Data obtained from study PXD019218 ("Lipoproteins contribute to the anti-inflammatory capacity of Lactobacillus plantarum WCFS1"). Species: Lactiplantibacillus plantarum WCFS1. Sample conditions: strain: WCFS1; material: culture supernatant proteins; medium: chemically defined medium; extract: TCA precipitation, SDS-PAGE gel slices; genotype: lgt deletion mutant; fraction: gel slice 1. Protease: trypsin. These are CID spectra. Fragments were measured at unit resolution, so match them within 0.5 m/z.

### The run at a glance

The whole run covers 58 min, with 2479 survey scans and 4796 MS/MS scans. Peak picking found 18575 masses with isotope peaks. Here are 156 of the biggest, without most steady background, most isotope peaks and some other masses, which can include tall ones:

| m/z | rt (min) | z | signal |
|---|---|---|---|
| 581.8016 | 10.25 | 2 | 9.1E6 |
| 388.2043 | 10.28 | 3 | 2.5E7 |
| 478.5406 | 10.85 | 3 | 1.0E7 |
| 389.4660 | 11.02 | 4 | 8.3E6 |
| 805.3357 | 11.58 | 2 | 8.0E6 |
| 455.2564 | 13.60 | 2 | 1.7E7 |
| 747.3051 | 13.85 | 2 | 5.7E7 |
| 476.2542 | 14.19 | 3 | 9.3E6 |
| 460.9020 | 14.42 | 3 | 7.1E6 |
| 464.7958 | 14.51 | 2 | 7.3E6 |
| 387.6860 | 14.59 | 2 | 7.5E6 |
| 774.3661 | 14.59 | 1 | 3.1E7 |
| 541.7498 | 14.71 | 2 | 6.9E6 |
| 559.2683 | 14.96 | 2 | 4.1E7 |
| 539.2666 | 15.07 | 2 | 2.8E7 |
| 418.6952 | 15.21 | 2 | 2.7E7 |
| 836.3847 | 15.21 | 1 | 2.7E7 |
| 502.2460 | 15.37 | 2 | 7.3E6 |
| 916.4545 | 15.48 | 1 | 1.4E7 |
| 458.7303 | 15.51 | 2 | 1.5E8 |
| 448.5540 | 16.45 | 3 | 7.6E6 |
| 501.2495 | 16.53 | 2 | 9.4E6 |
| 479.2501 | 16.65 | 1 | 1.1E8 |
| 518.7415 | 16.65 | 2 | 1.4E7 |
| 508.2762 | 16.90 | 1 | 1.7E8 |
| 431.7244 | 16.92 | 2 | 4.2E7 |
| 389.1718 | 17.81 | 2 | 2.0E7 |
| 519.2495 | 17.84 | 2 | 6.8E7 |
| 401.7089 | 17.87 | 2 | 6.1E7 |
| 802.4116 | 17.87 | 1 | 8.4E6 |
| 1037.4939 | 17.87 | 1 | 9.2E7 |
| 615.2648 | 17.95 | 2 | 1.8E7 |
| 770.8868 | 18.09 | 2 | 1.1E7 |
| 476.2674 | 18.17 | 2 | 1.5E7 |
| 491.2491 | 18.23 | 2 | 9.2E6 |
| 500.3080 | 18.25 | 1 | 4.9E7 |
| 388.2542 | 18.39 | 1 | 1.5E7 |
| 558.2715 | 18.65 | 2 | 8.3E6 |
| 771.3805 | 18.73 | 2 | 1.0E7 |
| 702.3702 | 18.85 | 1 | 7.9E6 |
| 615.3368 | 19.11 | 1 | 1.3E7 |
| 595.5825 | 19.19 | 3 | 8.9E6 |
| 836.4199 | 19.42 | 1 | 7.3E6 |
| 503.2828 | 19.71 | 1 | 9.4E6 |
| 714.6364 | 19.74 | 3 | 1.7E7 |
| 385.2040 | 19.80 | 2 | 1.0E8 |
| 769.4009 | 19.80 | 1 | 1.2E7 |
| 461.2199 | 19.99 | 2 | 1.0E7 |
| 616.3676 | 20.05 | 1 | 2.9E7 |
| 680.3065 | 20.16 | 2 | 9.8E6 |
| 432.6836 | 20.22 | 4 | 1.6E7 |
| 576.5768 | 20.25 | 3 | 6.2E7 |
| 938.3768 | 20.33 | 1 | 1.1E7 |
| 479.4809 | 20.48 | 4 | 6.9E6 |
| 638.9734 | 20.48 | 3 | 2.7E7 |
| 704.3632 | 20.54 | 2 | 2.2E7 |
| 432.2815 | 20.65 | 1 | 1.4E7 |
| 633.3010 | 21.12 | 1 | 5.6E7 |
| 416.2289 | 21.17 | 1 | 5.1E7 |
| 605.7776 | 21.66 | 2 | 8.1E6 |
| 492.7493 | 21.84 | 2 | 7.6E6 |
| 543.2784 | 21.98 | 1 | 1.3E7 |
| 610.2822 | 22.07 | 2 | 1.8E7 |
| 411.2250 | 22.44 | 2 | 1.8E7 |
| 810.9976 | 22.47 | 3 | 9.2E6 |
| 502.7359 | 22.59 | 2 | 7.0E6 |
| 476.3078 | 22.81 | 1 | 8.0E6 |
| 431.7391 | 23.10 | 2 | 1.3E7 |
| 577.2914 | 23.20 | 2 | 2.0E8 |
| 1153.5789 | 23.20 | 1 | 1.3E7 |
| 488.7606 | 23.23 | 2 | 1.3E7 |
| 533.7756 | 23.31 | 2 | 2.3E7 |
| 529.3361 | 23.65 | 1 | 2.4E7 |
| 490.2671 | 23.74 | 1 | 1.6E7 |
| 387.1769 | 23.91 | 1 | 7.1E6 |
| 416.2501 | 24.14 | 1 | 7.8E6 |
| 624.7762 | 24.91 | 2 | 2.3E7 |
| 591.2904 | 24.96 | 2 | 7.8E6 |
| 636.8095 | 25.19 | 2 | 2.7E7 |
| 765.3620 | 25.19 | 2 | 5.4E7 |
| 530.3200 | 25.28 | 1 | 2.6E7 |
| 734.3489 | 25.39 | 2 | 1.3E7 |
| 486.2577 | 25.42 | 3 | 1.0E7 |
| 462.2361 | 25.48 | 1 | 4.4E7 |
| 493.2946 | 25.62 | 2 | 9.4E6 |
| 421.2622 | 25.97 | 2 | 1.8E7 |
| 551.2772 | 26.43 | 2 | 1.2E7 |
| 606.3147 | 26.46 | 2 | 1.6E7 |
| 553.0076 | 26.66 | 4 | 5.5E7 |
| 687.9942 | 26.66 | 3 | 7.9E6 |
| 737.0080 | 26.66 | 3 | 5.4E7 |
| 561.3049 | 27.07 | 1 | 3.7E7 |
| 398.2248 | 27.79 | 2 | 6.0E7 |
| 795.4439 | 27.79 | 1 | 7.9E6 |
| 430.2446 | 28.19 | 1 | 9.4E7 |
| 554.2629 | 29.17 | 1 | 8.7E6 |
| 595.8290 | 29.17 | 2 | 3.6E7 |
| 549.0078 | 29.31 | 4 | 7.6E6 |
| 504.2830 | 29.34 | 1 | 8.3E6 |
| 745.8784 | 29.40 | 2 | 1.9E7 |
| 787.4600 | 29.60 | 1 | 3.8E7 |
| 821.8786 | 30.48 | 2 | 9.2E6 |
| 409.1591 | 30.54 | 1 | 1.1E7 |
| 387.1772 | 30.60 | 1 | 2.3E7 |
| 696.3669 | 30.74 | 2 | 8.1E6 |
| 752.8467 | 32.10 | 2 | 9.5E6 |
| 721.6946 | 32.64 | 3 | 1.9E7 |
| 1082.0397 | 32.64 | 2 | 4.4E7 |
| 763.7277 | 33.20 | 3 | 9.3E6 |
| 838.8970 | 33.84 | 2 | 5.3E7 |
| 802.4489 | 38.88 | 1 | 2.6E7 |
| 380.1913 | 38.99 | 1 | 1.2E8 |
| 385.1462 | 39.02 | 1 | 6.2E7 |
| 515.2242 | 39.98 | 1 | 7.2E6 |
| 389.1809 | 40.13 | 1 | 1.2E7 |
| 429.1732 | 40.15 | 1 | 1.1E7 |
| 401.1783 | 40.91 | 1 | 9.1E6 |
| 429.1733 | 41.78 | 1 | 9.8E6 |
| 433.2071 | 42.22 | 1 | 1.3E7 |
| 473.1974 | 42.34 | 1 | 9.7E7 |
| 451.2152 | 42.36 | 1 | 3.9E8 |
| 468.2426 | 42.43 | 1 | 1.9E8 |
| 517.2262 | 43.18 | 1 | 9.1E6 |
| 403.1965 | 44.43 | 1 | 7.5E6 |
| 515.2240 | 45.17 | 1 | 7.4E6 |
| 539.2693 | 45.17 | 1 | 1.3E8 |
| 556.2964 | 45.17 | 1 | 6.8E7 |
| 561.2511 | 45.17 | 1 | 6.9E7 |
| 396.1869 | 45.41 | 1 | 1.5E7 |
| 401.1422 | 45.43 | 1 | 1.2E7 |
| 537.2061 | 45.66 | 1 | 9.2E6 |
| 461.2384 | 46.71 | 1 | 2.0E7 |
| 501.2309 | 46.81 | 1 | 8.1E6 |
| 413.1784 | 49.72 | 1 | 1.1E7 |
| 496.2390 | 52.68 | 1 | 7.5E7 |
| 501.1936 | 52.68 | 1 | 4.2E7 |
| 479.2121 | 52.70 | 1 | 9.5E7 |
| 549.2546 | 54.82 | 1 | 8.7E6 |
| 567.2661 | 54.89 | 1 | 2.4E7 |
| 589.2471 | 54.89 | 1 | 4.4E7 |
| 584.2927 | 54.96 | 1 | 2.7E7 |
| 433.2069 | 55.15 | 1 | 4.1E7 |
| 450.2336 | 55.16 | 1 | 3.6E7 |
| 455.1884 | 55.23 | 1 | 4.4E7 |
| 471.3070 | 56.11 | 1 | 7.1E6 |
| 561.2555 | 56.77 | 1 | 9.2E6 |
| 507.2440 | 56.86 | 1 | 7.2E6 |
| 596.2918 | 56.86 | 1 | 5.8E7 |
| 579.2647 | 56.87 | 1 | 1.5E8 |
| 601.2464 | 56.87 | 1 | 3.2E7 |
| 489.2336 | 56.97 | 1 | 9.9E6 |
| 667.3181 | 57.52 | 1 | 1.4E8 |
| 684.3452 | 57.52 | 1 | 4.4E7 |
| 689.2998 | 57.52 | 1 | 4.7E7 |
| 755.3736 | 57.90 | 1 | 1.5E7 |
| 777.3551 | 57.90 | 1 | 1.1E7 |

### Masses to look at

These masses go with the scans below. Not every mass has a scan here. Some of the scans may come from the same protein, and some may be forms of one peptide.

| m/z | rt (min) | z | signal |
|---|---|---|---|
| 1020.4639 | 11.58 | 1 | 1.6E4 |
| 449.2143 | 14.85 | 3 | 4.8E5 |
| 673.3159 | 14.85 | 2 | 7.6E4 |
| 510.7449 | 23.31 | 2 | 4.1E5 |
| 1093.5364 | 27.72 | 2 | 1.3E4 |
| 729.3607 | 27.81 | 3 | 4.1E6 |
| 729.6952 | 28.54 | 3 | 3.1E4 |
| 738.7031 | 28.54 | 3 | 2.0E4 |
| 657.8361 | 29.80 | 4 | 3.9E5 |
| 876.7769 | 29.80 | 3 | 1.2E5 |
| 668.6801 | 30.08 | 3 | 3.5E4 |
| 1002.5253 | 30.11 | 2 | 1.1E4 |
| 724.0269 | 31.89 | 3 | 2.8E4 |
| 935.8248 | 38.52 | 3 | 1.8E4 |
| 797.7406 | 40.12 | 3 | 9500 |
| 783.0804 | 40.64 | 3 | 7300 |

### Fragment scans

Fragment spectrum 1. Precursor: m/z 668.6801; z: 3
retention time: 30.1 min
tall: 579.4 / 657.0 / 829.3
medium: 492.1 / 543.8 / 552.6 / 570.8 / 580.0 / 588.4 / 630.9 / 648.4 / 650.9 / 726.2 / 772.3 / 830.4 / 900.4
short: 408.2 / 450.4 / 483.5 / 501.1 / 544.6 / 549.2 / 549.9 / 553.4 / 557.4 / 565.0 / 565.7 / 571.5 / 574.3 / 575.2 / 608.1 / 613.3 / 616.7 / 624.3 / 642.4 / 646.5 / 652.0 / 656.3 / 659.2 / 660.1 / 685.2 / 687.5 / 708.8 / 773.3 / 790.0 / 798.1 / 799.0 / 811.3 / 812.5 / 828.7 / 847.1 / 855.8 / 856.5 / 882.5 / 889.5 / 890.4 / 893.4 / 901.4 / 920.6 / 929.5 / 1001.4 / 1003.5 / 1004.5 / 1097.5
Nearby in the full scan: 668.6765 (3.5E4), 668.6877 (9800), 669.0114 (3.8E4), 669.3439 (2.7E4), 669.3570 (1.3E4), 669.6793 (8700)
Peptide matches:
1. SNLKGIIYNTAGSNYNFK (confident, 99%)
From: Oligopeptide ABC transporter, substrate binding protein (oppA, F9UN51)
Peaks accounted for:
408.2: y3
685.2: y5
772.3: y6
829.3: y7
900.4: y8
1001.4: y9
613.3: b6
889.5: b8
1003.5: b9
552.6: b10++
588.4: b11++
799.0: b15++
929.5: b17++
811.3: y7-H2O
1097.5: y10-H2O
630.9: y11-H2O++
543.8: b10-H2O++
579.4: b11-H2O++
773.3: y6 iso1
812.5: y7-H2O iso1
830.4: y7 iso1
890.4: b8 iso1
901.4: y8 iso1
1004.5: b9 iso1

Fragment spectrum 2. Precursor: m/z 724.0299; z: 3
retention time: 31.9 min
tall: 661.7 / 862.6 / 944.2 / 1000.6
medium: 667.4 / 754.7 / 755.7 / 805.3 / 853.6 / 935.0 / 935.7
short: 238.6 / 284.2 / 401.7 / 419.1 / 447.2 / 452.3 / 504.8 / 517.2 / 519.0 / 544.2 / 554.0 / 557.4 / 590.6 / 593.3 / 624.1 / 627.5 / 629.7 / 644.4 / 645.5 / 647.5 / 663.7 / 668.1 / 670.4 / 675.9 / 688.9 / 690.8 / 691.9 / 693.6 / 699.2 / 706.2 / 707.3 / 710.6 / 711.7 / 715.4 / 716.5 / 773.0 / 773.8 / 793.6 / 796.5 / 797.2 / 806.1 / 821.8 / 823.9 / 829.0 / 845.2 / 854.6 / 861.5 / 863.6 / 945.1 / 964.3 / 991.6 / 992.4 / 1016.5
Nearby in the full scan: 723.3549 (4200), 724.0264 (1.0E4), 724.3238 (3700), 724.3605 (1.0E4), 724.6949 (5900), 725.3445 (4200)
Peptide matches:
1. GIIYNTAGSNYNFKYMSVK (confident, 99%)
From: Oligopeptide ABC transporter, substrate binding protein (oppA, F9UN51)
Peaks accounted for:
1016.5: y8
590.6: y9++
647.5: y10++
690.8: y11++
754.7: y13++
805.3: y14++
862.6: y15++
944.2: y16++
1000.6: y17++
667.4: y17+++
284.2: b3
991.6: b10
935.0: y16-H2O++
644.4: b6-H2O
715.4: b7-H2O
716.5: b7-NH3
853.6: y15-H2O++ or b15++
992.4: b10 iso1

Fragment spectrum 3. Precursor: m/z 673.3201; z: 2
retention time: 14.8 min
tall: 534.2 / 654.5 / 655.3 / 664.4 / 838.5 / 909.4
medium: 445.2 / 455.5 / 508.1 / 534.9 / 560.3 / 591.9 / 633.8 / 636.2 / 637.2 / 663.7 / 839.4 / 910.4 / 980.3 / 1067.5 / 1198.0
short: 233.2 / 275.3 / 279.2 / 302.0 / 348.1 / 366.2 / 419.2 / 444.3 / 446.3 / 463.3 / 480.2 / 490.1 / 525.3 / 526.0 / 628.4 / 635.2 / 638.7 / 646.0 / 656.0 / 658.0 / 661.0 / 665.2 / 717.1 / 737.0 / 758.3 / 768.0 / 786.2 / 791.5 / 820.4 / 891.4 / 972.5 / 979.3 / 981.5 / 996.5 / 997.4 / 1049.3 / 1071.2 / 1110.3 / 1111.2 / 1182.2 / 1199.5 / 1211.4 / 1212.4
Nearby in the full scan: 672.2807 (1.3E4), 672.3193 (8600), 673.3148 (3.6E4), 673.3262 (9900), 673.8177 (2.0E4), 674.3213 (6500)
Peptide matches:
1. YDSAAYDDAVKK (confident, 99%)
From: Oligopeptide ABC transporter, substrate binding protein (oppA, F9UN51)
Peaks accounted for:
275.3: y2
445.2: y4
560.3: y5
838.5: y7
909.4: y8
455.5: y8++
980.3: y9
1067.5: y10
534.2: y10++
591.9: y11++
279.2: b2
366.2: b3
508.1: b5
786.2: b7
972.5: b9
1199.5: b11
820.4: y7-H2O
891.4: y8-H2O
348.1: b3-H2O
419.2: b4-H2O
490.1: b5-H2O
480.2: a5
758.3: a7
664.4: p-H2O++
446.3: y4 iso1
839.4: y7 iso1
910.4: y8 iso1
981.5: y9 iso1

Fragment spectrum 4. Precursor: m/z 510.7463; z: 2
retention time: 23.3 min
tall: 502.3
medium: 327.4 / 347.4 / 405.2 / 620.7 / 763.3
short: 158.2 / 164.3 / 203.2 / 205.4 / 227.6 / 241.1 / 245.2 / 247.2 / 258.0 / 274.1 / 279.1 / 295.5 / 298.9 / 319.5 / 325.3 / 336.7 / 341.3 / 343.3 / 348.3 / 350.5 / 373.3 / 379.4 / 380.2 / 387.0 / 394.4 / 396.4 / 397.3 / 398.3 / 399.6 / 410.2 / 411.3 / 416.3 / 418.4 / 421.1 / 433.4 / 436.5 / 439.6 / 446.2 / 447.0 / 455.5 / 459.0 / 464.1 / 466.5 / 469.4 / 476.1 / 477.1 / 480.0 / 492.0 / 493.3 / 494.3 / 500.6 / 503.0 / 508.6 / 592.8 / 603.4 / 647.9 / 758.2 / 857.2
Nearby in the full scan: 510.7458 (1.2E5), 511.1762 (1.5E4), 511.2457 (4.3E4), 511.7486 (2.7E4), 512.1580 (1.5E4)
Peptide matches:
1. WADMVAAEK (likely, 80%)
From: Oligopeptide ABC transporter, substrate binding protein (oppA, F9UN51), if the peptide is right
Peaks accounted for:
347.4: y3
418.4: y4
763.3: y7
373.3: b3
603.4: b5

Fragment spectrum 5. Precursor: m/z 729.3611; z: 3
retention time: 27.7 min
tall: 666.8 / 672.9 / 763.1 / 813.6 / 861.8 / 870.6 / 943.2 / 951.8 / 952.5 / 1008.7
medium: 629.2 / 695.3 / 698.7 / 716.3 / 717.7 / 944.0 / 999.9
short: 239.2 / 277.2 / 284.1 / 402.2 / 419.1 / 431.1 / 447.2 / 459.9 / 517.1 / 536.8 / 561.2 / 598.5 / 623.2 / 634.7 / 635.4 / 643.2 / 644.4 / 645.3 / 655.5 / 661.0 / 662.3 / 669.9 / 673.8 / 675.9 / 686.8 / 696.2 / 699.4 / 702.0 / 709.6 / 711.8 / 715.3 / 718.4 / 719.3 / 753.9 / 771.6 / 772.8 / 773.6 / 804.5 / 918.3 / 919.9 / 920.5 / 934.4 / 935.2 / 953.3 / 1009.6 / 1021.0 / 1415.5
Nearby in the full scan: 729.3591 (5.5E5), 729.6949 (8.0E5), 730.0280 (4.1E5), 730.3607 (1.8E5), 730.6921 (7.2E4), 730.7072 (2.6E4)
Against scan 2, the neutral mass is about 15.99 Da heavier. Shared peaks include that scan's b3. Shifted by that mass, divided by the ion's charge: that scan's y9++ to 598.5, y10++ to 655.5, y11++ to 698.7, y13++ to 763.1, y14++ to 813.6.
Peptide matches:
1. GIIYNTAGSNYNFKYM[Oxidation]SVK (confident, 99%)
From: Oligopeptide ABC transporter, substrate binding protein (oppA, F9UN51)
Peaks accounted for:
643.2: y5
459.9: y7++
598.5: y9++
655.5: y10++
698.7: y11++
763.1: y13++
813.6: y14++
870.6: y15++
951.8: y16++
1008.7: y17++
672.9: y17+++
284.1: b3
447.2: b4
561.2: b5
662.3: b6
634.7: b12++
1415.5: b13
718.4: y12-H2O++
804.5: y14-H2O++
629.2: y16-H2O+++
644.4: b6-H2O
645.3: b6-NH3
715.3: b7-H2O
716.3: b7-NH3
999.9: y17-NH3++ or y17-H2O++

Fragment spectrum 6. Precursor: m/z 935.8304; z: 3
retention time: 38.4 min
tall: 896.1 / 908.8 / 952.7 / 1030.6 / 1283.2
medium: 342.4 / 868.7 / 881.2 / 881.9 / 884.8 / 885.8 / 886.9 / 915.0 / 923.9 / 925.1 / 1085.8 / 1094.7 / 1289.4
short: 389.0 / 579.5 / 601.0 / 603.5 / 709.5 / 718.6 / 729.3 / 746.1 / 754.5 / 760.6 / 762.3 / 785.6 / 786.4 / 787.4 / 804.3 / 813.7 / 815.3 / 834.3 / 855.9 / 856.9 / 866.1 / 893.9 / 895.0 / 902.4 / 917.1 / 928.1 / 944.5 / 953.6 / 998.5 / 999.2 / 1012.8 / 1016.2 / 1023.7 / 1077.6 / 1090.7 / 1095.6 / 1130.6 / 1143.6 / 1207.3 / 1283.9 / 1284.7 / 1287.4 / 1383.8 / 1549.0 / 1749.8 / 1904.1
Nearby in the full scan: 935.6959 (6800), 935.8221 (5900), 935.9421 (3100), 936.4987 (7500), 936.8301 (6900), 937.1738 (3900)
Peptide matches:
1. QLM[Oxidation]NDQGVIPIYQQASATLTRSNLK (probable, 90%)
From: Oligopeptide ABC transporter, substrate binding protein (oppA, F9UN51)
Peaks accounted for:
1090.7: y10
709.5: y13++
896.1: y16++
1904.1: y17
952.7: y17++
1030.6: y19++
389.0: b3
902.4: b8
729.3: b6-NH3
998.5: b9-NH3
1094.7: y20++ or b10-H2O

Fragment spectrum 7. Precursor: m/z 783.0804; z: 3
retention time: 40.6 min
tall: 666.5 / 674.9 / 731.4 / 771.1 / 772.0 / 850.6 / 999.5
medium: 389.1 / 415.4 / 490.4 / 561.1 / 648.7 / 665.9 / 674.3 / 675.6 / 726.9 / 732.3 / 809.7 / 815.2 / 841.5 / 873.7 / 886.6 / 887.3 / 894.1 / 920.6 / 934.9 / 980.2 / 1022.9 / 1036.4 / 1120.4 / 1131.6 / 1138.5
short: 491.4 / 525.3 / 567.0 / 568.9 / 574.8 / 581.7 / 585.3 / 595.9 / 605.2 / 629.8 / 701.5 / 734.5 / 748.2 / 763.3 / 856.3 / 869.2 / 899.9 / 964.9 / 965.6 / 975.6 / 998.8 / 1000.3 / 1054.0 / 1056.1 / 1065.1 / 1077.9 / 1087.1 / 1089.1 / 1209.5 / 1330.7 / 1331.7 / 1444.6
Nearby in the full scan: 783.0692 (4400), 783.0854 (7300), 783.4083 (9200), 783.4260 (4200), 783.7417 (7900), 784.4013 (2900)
Peptide matches:
1. QLMNDQGVIPIYQQASATLTR (confident, 99%)
From: Oligopeptide ABC transporter, substrate binding protein (oppA, F9UN51)
Peaks accounted for:
389.1: y3
490.4: y4
975.6: y9
1138.5: y10
674.9: y12++
731.4: y13++
809.7: y15++
873.7: y16++
1054.0: y19++
886.6: b8
999.5: b9
1209.5: b11
605.2: b11++
815.2: b14++
850.6: b15++
894.1: b16++
980.2: b18++
1036.4: b19++
1087.1: b20++
701.5: y7-H2O
665.9: y12-H2O++
585.3: b5-NH3
869.2: b8-NH3
841.5: b15-H2O++
920.6: b17-H2O++
491.4: y4 iso1
1000.3: b9 iso1

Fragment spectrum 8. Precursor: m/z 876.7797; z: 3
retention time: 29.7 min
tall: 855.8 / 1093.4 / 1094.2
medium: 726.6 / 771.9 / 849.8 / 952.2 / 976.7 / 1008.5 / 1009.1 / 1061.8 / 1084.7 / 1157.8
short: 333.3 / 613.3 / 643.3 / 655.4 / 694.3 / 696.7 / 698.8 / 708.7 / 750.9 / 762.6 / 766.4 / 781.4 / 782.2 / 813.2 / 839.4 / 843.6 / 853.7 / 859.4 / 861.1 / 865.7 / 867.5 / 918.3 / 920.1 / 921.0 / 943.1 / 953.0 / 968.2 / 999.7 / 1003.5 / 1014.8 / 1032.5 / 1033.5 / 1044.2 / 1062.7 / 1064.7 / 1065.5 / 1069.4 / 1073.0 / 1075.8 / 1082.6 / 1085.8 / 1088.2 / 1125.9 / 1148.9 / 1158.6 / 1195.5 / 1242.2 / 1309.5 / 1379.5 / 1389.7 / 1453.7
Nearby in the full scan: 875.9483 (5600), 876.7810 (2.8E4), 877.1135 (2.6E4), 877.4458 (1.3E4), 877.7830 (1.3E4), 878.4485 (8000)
Against scan 5, the neutral mass is about 442.26 Da heavier. Shared peaks include that scan's y5, y11++, y16++ and y17++. Shifted by that mass, divided by the ion's charge: scan 5's b3 to 726.6 (b7 here), b5 to 1003.5 (b9 here), b12++ to 855.8 (b16++ here).
Peptide matches:
1. SNLKGIIYNTAGSNYNFKYM[Oxidation]SVK (confident, 99%)
From: Oligopeptide ABC transporter, substrate binding protein (oppA, F9UN51)
Peaks accounted for:
333.3: y3
643.3: y5
918.3: y7
1032.5: y8
1195.5: y9
1309.5: y10
698.8: y11++
1453.7: y12
952.2: y16++
1008.5: y17++
1093.4: y19++
1157.8: y20++
613.3: b6
726.6: b7
1003.5: b9
855.8: b16++
1084.7: y19-H2O++
1033.5: y8 iso1

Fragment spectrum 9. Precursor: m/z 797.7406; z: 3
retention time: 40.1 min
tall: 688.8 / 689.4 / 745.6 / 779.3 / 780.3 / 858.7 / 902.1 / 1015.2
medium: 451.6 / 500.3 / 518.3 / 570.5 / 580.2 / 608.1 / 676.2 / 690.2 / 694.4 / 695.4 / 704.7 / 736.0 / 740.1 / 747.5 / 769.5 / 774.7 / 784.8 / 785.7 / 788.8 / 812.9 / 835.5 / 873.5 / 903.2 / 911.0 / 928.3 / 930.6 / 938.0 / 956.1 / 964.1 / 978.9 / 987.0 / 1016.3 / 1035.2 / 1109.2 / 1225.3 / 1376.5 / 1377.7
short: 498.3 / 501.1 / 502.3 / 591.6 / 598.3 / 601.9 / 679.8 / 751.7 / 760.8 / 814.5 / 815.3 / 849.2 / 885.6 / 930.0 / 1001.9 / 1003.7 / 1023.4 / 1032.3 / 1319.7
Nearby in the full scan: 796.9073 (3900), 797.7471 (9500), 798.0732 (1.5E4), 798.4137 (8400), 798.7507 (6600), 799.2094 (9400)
Peptide matches:
1. QLM[Oxidation]NDQGVIPIYQQASAT[Formyl]LTR (unlikely, 20%)
2. QLM[Oxidation]NDQGVIPIYQQASATLT[Formyl]R (unlikely, 20%)
The site of the modification is ambiguous.
From: Oligopeptide ABC transporter, substrate binding protein (oppA, F9UN51), if the peptide is right
Fragments explained for the leading candidate:
518.3: y4
676.2: y6
747.5: y7
502.3: y9++
1376.5: y12
688.8: y12++
745.6: y13++
1015.2: b9
1225.3: b11
858.7: b15++
1109.2: b20++
679.8: y12-H2O++
849.2: b15-H2O++
902.1: b16++ or b8
1016.3: b9 iso1
1377.7: y12 iso1

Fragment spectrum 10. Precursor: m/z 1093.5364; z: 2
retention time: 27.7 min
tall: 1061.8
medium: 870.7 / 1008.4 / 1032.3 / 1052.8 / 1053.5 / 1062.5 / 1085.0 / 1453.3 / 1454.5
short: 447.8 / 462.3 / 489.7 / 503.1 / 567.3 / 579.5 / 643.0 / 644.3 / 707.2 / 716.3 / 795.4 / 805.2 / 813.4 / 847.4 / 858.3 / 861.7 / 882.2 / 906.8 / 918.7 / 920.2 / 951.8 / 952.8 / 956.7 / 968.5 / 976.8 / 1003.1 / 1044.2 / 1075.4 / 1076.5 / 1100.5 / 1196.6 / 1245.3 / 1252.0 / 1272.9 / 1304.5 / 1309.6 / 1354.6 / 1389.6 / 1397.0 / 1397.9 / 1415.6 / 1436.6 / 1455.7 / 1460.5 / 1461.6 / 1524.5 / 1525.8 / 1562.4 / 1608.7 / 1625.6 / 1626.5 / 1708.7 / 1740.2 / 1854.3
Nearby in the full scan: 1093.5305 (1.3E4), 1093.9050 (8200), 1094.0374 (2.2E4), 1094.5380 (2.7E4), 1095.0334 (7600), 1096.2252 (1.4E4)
The same neutral mass as scan 5, at another charge and at about the same time. Recurring here: that scan's b13, y5, y14++, y15++, y16++ and y17++.
Peptide matches:
1. GIIYNTAGSNYNFKYM[Oxidation]SVK (confident, 99%)
From: Oligopeptide ABC transporter, substrate binding protein (oppA, F9UN51)
Peaks accounted for:
643.0: y5
1032.3: y8
1309.6: y10
1453.3: y12
1524.5: y13
1625.6: y14
813.4: y14++
870.7: y15++
951.8: y16++
1008.4: y17++
1415.6: b13
1436.6: y12-NH3
1608.7: y14-NH3
716.3: b7-NH3
1626.5: y14 iso1

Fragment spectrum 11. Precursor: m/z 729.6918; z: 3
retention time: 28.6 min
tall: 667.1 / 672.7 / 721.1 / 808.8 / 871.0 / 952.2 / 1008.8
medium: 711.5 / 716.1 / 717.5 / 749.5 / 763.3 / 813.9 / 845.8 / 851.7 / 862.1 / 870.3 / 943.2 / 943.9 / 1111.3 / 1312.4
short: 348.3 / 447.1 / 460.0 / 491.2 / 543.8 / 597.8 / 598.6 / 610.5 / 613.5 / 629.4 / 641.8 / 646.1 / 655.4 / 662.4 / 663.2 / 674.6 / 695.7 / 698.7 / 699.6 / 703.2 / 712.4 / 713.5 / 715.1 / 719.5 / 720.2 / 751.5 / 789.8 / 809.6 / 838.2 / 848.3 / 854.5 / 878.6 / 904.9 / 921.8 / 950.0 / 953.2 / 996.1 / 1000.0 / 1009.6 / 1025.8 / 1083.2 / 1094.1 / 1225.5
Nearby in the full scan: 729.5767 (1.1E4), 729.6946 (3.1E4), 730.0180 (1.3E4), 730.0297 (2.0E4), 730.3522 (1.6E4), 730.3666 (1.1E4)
Peptide matches:
1. GIIYNTAGSNYN[Deamidated]FKYM[Oxidation]SVK (possible, 40%)
2. GIIYNTAGSN[Deamidated]YNFKYM[Oxidation]SVK (unlikely, 30%)
The site of the modification is ambiguous.
From: Oligopeptide ABC transporter, substrate binding protein (oppA, F9UN51), if the peptide is right
Fragments explained for the leading candidate:
699.6: y11++
763.3: y13++
813.9: y14++
871.0: y15++
952.2: y16++
1008.8: y17++
447.1: b4
662.4: b6
854.5: b15++
862.1: y15-H2O++
1000.0: y17-H2O++
845.8: b15-NH3++ or b15-H2O++
943.9: y16-NH3++ or y16-H2O++

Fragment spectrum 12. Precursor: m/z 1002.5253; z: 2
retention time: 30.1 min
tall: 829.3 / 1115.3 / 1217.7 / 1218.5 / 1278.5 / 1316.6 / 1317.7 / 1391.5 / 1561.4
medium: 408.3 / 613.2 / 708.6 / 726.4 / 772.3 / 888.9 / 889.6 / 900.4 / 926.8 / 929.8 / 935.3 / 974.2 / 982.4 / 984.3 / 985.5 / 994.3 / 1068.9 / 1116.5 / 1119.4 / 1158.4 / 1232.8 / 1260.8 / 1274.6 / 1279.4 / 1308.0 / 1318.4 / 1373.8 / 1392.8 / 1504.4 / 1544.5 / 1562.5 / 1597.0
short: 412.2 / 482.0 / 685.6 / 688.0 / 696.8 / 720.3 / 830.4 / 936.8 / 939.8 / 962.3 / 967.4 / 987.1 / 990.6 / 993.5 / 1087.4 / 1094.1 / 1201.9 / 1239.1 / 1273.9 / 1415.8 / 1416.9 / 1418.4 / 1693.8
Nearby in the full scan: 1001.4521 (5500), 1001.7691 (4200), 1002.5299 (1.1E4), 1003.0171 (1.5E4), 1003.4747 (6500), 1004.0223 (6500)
The same neutral mass as scan 1, at another charge and at about the same time. The peaks in common include that scan's b6, b8, y3, y6, y7 and y8.
Peptide matches:
1. SNLKGIIYNTAGSNYNFK (probable, 90%)
From: Oligopeptide ABC transporter, substrate binding protein (oppA, F9UN51)
Peaks accounted for:
408.3: y3
772.3: y6
829.3: y7
900.4: y8
1115.3: y10
1278.5: y11
1391.5: y12
696.8: y12++
1504.4: y13
1561.4: y14
613.2: b6
726.4: b7
889.6: b8
1232.8: b12
1597.0: b15
984.3: y9-NH3
482.0: b5-H2O
985.5: b9-H2O
1087.4: b10-NH3
1158.4: b11-NH3
1415.8: b14-H2O
1693.8: b16-NH3
708.6: b7-H2O or b14-H2O++
993.5: p-H2O++
994.3: p-NH3++
830.4: y7 iso1
1279.4: y11 iso1
1416.9: b14-H2O iso1
1562.5: y14 iso1

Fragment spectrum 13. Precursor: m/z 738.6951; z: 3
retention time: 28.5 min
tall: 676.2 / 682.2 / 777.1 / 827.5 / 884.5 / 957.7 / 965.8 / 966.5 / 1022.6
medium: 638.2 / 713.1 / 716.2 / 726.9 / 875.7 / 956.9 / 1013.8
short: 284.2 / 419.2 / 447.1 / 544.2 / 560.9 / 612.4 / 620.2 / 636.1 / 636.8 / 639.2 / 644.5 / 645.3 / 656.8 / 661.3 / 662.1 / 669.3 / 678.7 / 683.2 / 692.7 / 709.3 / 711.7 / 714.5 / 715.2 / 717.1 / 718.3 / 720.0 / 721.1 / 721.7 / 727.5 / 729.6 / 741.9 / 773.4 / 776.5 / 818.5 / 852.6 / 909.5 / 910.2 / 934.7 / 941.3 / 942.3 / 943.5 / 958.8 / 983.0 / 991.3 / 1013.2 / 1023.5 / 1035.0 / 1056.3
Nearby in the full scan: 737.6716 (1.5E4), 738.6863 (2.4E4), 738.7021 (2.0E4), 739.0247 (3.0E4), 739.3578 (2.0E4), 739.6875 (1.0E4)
Peptide matches:
1. GIIYNTAGSNYNFKYM[Oxidation]S[Formyl]VK (unlikely, 30%)
From: Oligopeptide ABC transporter, substrate binding protein (oppA, F9UN51), if the peptide is right
Peaks accounted for:
612.4: y9++
713.1: y11++
777.1: y13++
827.5: y14++
884.5: y15++
965.8: y16++
1022.6: y17++
682.2: y17+++
284.2: b3
447.1: b4
875.7: y15-H2O++
956.9: y16-H2O++
773.4: b8-NH3
644.5: y16+++ or b6-H2O
1013.8: y17-H2O++ or y17-NH3++

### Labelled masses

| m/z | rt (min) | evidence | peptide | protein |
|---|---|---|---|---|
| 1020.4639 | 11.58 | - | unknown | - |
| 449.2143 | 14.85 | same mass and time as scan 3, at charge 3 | YDSAAYDDAVKK | oppA |
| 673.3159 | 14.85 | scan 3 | YDSAAYDDAVKK | oppA |
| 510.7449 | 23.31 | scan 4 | WADMVAAEK (uncertain) | oppA, if the peptide is right |
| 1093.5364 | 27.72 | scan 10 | GIIYNTAGSNYNFKYM[Oxidation]SVK | oppA |
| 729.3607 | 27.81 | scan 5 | GIIYNTAGSNYNFKYM[Oxidation]SVK | oppA |
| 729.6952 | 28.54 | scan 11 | GIIYNTAGSNYN[Deamidated]FKYM[Oxidation]SVK (only a guess) | oppA, if the peptide is right |
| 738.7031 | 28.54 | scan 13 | GIIYNTAGSNYNFKYM[Oxidation]S[Formyl]VK (only a guess) | oppA, if the peptide is right |
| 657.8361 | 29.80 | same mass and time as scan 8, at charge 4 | SNLKGIIYNTAGSNYNFKYM[Oxidation]SVK | oppA |
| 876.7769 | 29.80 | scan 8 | SNLKGIIYNTAGSNYNFKYM[Oxidation]SVK | oppA |
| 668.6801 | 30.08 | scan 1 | SNLKGIIYNTAGSNYNFK | oppA |
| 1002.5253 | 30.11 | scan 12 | SNLKGIIYNTAGSNYNFK | oppA |
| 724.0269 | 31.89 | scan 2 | GIIYNTAGSNYNFKYMSVK | oppA |
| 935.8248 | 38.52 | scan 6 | QLM[Oxidation]NDQGVIPIYQQASATLTRSNLK | oppA |
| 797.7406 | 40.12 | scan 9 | QLM[Oxidation]NDQGVIPIYQQASAT[Formyl]LTR (only a guess) | oppA, if the peptide is right |
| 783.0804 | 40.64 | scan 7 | QLMNDQGVIPIYQQASATLTR | oppA |

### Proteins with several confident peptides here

- Scans 1, 2, 3, 5, 6, 7, 8, 10 and 12: 6 peptides of Oligopeptide ABC transporter, substrate binding protein (oppA, F9UN51). These scans cover residues 471-482 and 504-547 of its 547 residues. Scans 4, 9, 11 and 13 may belong here too.